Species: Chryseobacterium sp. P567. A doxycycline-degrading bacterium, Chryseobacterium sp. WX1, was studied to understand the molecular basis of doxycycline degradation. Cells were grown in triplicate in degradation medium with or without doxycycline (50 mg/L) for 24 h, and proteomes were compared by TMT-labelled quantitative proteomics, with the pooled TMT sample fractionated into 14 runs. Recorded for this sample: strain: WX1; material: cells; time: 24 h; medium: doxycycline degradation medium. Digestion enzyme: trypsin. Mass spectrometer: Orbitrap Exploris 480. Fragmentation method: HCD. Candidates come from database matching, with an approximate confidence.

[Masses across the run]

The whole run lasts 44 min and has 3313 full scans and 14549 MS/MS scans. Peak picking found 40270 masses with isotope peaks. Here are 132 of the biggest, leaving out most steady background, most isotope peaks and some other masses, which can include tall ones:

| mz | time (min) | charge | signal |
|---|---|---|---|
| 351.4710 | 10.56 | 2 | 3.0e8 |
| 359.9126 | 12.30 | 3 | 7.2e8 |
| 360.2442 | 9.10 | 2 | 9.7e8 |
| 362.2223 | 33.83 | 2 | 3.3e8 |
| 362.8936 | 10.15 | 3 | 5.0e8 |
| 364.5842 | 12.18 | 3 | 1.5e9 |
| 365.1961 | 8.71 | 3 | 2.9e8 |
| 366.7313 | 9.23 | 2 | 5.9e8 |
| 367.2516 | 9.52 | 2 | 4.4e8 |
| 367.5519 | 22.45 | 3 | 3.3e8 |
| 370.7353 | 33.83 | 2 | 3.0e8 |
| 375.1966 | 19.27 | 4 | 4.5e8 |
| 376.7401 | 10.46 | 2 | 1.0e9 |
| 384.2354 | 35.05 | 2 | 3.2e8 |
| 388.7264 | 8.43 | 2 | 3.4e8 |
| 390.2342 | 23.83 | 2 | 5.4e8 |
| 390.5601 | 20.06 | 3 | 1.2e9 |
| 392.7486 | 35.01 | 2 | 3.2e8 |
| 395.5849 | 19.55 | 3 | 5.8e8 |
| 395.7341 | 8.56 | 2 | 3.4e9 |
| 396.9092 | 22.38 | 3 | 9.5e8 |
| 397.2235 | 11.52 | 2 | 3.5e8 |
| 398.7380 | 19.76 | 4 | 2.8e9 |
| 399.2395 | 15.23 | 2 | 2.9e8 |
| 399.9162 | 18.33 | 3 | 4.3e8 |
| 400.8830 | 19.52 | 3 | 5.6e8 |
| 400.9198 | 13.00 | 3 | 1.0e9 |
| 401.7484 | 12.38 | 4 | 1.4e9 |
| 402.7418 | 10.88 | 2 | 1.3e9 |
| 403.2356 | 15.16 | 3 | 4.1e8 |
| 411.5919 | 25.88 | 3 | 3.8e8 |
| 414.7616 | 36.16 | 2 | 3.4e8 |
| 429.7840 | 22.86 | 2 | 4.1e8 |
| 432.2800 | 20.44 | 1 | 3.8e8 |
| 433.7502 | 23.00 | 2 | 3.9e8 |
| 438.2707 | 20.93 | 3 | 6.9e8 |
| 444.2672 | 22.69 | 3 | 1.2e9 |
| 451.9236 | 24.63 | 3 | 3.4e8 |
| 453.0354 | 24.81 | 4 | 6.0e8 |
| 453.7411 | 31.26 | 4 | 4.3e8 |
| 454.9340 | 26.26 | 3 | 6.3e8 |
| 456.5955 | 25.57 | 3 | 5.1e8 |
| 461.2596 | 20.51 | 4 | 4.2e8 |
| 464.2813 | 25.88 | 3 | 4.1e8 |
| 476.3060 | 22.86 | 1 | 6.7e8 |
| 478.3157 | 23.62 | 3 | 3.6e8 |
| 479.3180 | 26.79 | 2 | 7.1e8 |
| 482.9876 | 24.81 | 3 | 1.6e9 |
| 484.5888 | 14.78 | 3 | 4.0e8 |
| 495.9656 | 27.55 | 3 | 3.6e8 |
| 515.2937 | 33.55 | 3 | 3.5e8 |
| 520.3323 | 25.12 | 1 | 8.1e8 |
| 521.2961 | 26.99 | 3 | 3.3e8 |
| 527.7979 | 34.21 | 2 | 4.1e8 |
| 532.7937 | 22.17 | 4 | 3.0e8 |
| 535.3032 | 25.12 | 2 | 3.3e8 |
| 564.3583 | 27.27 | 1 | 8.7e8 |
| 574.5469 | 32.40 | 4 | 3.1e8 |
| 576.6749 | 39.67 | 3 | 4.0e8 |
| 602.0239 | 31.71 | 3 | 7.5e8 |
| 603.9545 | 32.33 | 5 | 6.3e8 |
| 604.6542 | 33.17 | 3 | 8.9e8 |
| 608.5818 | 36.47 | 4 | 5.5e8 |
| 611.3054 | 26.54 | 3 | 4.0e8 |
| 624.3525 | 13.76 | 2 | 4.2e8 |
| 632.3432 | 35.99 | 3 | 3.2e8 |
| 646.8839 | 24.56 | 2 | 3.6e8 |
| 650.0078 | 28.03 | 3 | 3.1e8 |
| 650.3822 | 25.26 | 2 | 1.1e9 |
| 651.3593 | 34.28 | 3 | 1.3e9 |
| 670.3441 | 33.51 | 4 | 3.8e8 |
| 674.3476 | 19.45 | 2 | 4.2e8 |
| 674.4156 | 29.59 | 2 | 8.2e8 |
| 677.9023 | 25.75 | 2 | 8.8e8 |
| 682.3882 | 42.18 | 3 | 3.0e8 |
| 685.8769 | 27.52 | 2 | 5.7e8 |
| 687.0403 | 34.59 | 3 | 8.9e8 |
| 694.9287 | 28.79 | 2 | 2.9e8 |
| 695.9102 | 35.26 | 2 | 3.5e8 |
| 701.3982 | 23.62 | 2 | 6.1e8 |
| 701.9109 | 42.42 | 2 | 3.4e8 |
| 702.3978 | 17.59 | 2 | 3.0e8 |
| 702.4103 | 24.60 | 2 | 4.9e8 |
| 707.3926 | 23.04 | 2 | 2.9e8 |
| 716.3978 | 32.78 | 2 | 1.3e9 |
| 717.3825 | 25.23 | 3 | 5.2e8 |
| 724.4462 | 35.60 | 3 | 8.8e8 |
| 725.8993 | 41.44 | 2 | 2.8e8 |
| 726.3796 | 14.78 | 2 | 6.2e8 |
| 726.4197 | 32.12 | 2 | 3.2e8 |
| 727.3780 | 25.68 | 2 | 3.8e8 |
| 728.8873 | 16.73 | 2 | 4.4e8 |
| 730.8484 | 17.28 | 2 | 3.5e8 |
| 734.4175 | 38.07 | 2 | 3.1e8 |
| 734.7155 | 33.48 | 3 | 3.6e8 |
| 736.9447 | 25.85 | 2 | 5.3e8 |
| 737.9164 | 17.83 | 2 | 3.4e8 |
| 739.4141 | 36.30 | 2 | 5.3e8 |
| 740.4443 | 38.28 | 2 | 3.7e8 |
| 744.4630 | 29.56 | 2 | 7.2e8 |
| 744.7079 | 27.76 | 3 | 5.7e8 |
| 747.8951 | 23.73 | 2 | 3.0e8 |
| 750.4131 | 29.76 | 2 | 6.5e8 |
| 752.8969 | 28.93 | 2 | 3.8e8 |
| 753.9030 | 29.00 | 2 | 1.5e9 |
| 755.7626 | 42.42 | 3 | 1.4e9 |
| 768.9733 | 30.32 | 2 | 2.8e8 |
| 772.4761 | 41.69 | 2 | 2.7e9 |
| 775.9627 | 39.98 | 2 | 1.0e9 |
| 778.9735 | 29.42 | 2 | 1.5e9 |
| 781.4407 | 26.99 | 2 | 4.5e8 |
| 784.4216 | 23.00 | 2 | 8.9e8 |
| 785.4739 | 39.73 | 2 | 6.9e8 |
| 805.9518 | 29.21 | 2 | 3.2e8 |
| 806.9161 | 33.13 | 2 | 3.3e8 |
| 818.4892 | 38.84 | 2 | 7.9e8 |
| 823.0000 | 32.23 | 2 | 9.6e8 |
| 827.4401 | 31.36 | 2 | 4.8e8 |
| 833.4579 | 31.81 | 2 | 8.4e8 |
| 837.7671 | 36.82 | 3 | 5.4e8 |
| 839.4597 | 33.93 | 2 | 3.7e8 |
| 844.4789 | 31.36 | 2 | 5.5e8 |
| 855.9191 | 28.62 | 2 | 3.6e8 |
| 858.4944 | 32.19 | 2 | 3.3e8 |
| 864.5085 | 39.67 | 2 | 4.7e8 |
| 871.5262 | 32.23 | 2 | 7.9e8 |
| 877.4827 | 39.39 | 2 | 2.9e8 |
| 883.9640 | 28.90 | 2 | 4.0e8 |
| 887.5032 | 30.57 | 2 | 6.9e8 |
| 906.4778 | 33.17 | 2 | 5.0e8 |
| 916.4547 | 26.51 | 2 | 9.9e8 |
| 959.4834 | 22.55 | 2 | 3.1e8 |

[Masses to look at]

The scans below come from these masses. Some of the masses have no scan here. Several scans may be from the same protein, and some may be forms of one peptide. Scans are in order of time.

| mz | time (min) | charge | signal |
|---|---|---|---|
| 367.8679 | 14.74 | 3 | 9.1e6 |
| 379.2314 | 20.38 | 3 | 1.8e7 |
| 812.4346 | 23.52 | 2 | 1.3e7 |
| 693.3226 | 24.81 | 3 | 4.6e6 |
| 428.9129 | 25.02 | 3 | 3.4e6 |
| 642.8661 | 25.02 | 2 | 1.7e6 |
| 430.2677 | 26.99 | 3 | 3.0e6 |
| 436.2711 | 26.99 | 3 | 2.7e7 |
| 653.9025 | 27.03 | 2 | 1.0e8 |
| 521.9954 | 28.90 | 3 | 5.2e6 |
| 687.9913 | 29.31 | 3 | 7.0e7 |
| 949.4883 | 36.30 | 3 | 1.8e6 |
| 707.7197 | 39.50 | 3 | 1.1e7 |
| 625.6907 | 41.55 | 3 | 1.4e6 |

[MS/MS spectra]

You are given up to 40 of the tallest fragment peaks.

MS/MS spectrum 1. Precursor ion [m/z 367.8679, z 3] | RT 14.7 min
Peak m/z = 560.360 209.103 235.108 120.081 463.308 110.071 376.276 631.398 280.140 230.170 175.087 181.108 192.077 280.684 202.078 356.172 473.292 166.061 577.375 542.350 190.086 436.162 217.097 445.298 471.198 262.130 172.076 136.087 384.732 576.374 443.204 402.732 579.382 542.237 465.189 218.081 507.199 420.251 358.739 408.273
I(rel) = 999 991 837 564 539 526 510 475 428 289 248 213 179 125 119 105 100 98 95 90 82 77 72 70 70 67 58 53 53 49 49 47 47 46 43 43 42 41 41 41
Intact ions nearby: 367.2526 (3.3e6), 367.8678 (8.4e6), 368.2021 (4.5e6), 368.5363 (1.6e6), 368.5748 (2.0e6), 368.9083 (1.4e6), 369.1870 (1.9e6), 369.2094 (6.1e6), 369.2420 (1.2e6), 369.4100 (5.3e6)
Hits:
#1 DFAHAPSK(tmt)	high
Source protein: Peptidoglycan synthetase (EU348_11625, A0A411DN43, Chryseobacterium indologenes)
Fragment assignments: 110.071 Imm-H; 120.081 Imm-F; 181.108 internal AH-CO; 209.103 internal AH; 230.170 intact tag; 235.108 a2; 280.140 internal AHA; 280.684 y3++; 356.172 internal FAH; 376.276 y1; 384.732 y5++; 420.251 y6++; 443.204 a4; 445.298 y2-H2O; 463.308 y2; 471.198 b4; 542.237 b5; 542.350 y3-H2O; 560.360 y3; 631.398 y4

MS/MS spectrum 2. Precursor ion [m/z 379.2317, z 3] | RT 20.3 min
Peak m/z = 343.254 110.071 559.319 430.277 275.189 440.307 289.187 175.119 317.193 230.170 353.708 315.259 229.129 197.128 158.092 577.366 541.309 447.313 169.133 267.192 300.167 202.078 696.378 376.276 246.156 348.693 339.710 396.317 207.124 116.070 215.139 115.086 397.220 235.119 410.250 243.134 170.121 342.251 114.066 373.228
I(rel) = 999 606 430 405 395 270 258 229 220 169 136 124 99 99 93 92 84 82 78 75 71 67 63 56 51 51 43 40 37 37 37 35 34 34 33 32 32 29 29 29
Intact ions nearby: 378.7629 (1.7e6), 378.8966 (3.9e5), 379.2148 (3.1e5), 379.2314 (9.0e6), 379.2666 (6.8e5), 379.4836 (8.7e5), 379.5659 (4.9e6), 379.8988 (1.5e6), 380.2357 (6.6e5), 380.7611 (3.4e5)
Hits:
#1 (tmt)-IPHELAAR	high
Source protein: SGNH/GDSL hydrolase family protein (EU348_03140, A0A411DIN0, Chryseobacterium indologenes)
Fragment assignments: 110.071 Imm-H; 158.092 y1-NH3; 175.119 y1; 207.124 internal PH-CO; 215.139 internal EL-CO; 229.129 y2-NH3; 230.170 intact tag; 235.119 internal PH; 243.134 internal EL; 246.156 y2; 289.187 b3++; 300.167 y3-NH3; 315.259 a1; 317.193 y3; 343.254 b1; 348.693 y6++; 353.708 b4++; 373.228 prec-H2O+++; 397.220 y7++; 410.250 b5++; 430.277 y4; 440.307 b2; 541.309 y5-H2O; 559.319 y5; 577.366 b3; 696.378 y6

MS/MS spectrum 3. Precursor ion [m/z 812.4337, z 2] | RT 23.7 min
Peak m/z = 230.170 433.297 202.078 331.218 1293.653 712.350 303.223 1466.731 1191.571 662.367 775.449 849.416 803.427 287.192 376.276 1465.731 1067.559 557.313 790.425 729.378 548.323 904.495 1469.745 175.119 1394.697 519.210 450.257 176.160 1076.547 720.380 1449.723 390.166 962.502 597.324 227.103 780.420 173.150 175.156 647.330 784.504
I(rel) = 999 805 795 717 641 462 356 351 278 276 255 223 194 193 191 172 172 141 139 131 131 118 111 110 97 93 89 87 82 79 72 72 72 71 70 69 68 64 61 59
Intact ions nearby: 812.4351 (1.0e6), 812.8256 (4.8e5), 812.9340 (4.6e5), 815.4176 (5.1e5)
Hits:
#1 (tmt)-TPEYEINN(deam)GK(tmt)	high
Source protein: Peptidoglycan synthetase (EU348_11625, A0A411DN43, Chryseobacterium indologenes)
Fragment assignments: 227.103 internal PE; 230.170 intact tag; 303.223 a1; 331.218 b1; 376.276 y1; 390.166 internal PEY; 433.297 y2; 519.210 internal PEYE; 548.323 y3; 557.313 b3; 647.330 y9++; 662.367 y4; 720.380 b4; 775.449 y5; 803.427 prec-H2O++; 849.416 b5; 904.495 y6; 962.502 b6; 1067.559 y7; 1076.547 b7; 1191.571 b8; 1293.653 y9

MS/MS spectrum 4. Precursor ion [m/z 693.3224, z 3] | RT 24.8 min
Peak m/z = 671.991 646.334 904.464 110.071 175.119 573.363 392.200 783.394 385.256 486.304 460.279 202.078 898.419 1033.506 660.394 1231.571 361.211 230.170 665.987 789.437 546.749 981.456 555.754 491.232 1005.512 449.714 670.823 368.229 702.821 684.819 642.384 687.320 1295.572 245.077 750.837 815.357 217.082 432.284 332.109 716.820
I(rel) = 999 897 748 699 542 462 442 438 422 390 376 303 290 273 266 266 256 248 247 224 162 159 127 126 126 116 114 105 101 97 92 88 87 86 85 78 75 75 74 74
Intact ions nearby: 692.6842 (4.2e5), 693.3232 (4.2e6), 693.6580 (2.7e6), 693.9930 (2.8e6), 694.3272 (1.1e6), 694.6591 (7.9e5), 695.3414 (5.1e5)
Hits:
#1 (tmt)-MVLSEDEM(ox)DHC(cam)TPLR	high
Source protein: cysteine desulfurase (EU348_16790, A0A411DQU7, Chryseobacterium indologenes)
Fragment assignments: 110.071 Imm-H; 175.119 y1; 217.082 internal SE; 230.170 intact tag; 245.077 internal ED; 332.109 internal SED; 361.211 b1; 368.229 y3-NH3; 385.256 y3; 392.200 y6++; 432.284 a2; 449.714 y7++; 460.279 b2; 486.304 y4; 573.363 b3; 642.384 b4-H2O; 646.334 y5; 660.394 b4; 671.991 prec-CH4SO+++; 687.320 prec-H2O+++; 716.820 b10++; 783.394 y6; 789.437 b5; 898.419 y7; 904.464 b6; 981.456 y8-CH4SO; 1005.512 a7; 1033.506 b7; 1231.571 b9-CH4SO; 1295.572 b9

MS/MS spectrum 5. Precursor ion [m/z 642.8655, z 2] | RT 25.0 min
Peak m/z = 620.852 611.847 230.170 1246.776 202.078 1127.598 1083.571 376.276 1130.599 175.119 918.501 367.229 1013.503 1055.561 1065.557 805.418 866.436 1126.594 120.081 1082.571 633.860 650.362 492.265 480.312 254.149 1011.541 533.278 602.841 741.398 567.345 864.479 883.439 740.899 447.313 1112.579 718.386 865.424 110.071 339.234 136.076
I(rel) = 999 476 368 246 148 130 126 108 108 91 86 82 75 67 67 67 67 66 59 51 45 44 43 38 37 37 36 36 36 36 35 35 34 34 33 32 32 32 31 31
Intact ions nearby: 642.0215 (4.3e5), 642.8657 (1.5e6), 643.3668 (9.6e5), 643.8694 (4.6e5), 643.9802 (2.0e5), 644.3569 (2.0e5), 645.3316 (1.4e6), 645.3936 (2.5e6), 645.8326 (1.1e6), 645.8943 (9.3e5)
Hits:
#1 (tmt)-HISPAEFVR	fairly high
Source protein: Patatin (EG352_08865, A0AAD1DUJ2, Chryseobacterium indologenes)
Fragment assignments: 110.071 Imm-H; 120.081 Imm-F; 175.119 y1; 230.170 intact tag; 339.234 a1; 367.229 b1; 480.312 b2; 567.345 b3; 633.860 prec-H2O++; 718.386 y6; 805.418 y7; 864.479 b6; 918.501 y8; 1011.541 b7

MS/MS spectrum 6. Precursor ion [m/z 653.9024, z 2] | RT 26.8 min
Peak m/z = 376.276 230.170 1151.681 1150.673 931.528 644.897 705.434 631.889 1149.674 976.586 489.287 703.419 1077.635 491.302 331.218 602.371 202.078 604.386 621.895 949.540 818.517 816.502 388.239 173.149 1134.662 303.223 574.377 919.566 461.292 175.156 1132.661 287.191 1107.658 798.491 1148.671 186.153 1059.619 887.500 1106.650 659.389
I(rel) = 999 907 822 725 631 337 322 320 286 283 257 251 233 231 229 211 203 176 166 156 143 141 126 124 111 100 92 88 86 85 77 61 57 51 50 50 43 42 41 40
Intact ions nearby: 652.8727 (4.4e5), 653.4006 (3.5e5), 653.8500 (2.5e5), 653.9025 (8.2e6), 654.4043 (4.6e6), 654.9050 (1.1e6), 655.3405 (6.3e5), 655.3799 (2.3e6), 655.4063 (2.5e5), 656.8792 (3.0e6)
Hits:
#1 (tmt)-TGTLTLDK(tmt)	high
Source protein: Magnesium-transporting ATPase, P-type 1 (mgtA, A0AAD0Z0D1, Chryseobacterium indologenes)
Fragment assignments: 230.170 intact tag; 303.223 a1; 331.218 b1; 376.276 y1; 388.239 b2; 461.292 a3; 489.287 b3; 491.302 y2; 574.377 a4; 602.371 b4; 604.386 y3; 644.897 prec-H2O++; 703.419 b5; 705.434 y4; 798.491 b6-H2O; 816.502 b6; 818.517 y5; 919.566 y6; 931.528 b7; 976.586 y7

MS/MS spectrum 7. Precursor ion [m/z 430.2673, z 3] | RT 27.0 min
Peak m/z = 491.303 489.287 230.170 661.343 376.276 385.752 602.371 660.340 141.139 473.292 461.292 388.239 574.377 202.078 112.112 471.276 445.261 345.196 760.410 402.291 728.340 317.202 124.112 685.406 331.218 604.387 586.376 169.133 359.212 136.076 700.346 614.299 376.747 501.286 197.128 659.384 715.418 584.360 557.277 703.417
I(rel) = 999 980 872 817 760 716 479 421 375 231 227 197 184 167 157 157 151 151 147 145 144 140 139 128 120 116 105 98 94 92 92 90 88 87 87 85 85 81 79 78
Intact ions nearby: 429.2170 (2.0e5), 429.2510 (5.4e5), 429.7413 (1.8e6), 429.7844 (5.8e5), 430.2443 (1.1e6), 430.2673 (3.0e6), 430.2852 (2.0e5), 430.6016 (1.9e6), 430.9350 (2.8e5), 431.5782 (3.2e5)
Relative to scan 6, this peptide measures about 18.01 Da lighter. Shared peaks include that scan's b1, b2, b3, b4, y1, y2 and y3. Shifted by that mass: scan 6's b5 to 685.406.
Hits:
#1 (tmt)-TGTLT(-h2o)LDK(tmt)	medium
#2 (tmt)-TGTLTLD(-h2o)K(tmt)	very low
The peaks do not settle the modification site.
Source protein: Magnesium-transporting ATPase, P-type 1 (mgtA, A0AAD0Z0D1, Chryseobacterium indologenes)
Fragment assignments (top candidate): 169.133 internal LT(-h2o)-CO; 197.128 internal LT(-h2o); 230.170 intact tag; 331.218 b1; 376.276 y1; 388.239 b2; 461.292 a3; 471.276 b3-H2O; 473.292 y2-H2O; 489.287 b3; 491.303 y2; 574.377 a4; 584.360 b4-H2O; 586.376 y3-H2O; 602.371 b4; 604.387 y3; 685.406 b5

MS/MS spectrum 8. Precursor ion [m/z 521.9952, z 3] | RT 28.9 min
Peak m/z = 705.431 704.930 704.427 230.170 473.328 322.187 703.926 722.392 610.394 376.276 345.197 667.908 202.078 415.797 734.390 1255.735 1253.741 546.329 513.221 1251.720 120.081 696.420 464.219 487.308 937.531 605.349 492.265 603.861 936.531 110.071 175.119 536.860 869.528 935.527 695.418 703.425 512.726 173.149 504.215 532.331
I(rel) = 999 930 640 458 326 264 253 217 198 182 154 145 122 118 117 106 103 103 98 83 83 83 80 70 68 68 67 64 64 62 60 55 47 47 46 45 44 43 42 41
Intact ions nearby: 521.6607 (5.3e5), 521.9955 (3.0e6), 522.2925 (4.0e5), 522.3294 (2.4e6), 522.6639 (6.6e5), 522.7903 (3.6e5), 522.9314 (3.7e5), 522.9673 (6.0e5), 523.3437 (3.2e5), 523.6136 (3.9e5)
Hits:
#1 (tmt)-DFLEK(tmt)PK(tmt)	high
Source protein: Magnesium-transporting ATPase, P-type 1 (mgtA, A0AAD0Z0D1, Chryseobacterium indologenes)
Fragment assignments: 120.081 Imm-F; 230.170 intact tag; 345.197 b1; 376.276 y1; 415.797 y3++; 473.328 y2; 492.265 b2; 536.860 y5++; 546.329 b5++; 605.349 b3; 610.394 y6++; 734.390 b4

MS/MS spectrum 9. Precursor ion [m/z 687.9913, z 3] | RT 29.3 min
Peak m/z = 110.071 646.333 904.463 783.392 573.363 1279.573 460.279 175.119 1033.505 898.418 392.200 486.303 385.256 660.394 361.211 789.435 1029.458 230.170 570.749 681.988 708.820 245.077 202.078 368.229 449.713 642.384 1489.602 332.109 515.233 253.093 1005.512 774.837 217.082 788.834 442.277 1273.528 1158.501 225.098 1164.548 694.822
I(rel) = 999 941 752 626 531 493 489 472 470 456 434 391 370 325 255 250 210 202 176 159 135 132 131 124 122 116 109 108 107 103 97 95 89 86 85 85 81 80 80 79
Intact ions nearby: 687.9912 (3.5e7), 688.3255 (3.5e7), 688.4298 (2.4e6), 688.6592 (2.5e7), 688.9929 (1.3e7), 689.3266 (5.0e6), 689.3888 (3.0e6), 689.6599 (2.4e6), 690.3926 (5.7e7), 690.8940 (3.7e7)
Compared with scan 4, the neutral mass is about 15.99 Da lighter. The peaks in common include that scan's y1, y3, y4, y5, y6, y6++, y7 and y7++. Shifted by that mass, divided by the ion's charge: scan 4's b9 to 1279.573, b10++ to 708.820.
Hits:
#1 (tmt)-MVLSEDEMDHC(cam)TPLR	high
Source protein: cysteine desulfurase (EU348_16790, A0A411DQU7, Chryseobacterium indologenes)
Fragment assignments: 110.071 Imm-H; 175.119 y1; 217.082 internal SE; 225.098 internal DH-CO; 230.170 intact tag; 245.077 internal ED; 253.093 internal DH; 332.109 internal SED; 361.211 b1; 368.229 y3-NH3; 385.256 y3; 392.200 y6++; 449.713 y7++; 460.279 b2; 486.303 y4; 515.233 y8++; 570.749 y9-H2O++; 573.363 b3; 642.384 b4-H2O; 646.333 y5; 660.394 b4; 681.988 prec-H2O+++; 708.820 b10++; 783.392 y6; 788.834 b11++; 789.435 b5; 898.418 y7; 904.463 b6; 1005.512 a7; 1029.458 y8; 1033.505 b7; 1158.501 y9; 1164.548 b8; 1273.528 y10; 1279.573 b9; 1489.602 y12

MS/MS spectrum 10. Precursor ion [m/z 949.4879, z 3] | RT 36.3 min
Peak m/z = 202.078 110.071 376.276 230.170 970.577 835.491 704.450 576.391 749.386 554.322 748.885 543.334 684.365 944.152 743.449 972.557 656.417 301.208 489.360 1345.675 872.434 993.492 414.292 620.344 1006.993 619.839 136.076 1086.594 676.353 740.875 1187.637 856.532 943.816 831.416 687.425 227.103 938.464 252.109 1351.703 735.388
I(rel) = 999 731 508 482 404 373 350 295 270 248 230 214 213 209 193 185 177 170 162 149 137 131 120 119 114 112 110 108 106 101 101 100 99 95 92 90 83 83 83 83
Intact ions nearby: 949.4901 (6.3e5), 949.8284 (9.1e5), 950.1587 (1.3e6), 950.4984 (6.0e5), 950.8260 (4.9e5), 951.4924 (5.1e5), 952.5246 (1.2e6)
Hits: no peptide assigned

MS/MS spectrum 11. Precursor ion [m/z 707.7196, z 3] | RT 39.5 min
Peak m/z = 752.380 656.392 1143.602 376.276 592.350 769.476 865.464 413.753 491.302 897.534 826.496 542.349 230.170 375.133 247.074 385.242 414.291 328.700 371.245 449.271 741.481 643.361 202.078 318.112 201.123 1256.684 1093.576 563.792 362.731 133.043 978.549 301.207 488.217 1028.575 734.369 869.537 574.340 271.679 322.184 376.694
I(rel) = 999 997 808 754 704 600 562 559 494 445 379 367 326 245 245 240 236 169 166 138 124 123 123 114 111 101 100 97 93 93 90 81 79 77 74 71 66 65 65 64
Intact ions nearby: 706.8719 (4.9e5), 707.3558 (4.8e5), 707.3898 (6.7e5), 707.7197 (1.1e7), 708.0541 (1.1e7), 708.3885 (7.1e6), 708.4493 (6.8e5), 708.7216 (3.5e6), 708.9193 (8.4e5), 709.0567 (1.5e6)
Hits:
#1 (tmt)-AIQNIGAMDILC(cam)TDK(tmt)	high
Source protein: Magnesium-transporting ATPase, P-type 1 (mgtA, A0AAD0Z0D1, Chryseobacterium indologenes)
Fragment assignments: 133.043 Imm-C(cam); 230.170 intact tag; 247.074 internal MD; 301.207 b1; 318.112 internal AMD; 375.133 internal GAMD; 376.276 y1; 376.694 y4++; 414.291 b2; 491.302 y2; 542.349 b3; 574.340 y3-H2O; 592.350 y3; 656.392 b4; 734.369 y4-H2O; 741.481 a5; 752.380 y4; 769.476 b5; 826.496 b6; 865.464 y5; 869.537 a7; 897.534 b7; 978.549 y6; 1028.575 b8; 1093.576 y7; 1143.602 b9; 1256.684 b10

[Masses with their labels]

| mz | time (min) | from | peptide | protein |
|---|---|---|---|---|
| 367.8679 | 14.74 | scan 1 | DFAHAPSK(tmt) | Peptidoglycan synthetase (A0A411DN43) |
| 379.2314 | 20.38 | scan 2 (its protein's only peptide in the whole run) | (tmt)-IPHELAAR | SGNH/GDSL hydrolase family protein (A0A411DIN0) (rests on one peptide) |
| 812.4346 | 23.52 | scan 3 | (tmt)-TPEYEINN(deam)GK(tmt) | Peptidoglycan synthetase (A0A411DN43) |
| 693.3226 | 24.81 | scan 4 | (tmt)-MVLSEDEM(ox)DHC(cam)TPLR | cysteine desulfurase (A0A411DQU7) |
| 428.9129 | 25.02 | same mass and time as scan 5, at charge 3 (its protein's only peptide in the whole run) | (tmt)-HISPAEFVR | Patatin (A0AAD1DUJ2) (rests on one peptide) |
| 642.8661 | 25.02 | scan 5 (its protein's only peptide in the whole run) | (tmt)-HISPAEFVR | Patatin (A0AAD1DUJ2) (rests on one peptide) |
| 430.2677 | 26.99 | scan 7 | (tmt)-TGTLT(-h2o)LDK(tmt) (site uncertain) | mgtA |
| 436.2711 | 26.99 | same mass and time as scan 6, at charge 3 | (tmt)-TGTLTLDK(tmt) | mgtA |
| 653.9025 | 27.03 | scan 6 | (tmt)-TGTLTLDK(tmt) | mgtA |
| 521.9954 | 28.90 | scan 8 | (tmt)-DFLEK(tmt)PK(tmt) | mgtA |
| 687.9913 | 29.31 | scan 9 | (tmt)-MVLSEDEMDHC(cam)TPLR | cysteine desulfurase (A0A411DQU7) |
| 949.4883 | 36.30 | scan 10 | unknown | - |
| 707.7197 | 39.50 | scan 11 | (tmt)-AIQNIGAMDILC(cam)TDK(tmt) | mgtA |
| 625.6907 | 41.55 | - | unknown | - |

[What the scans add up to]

- Scans 1 and 3: 2 peptides of Peptidoglycan synthetase (EU348_11625, A0A411DN43, Chryseobacterium indologenes). These scans cover residues 245-254 and 322-329 of its 445 residues.
- Scans 6, 7, 8 and 11: 3 peptides of Magnesium-transporting ATPase, P-type 1 (mgtA, A0AAD0Z0D1, Chryseobacterium indologenes). These scans cover residues 340-362 and 743-749 of its 890 residues.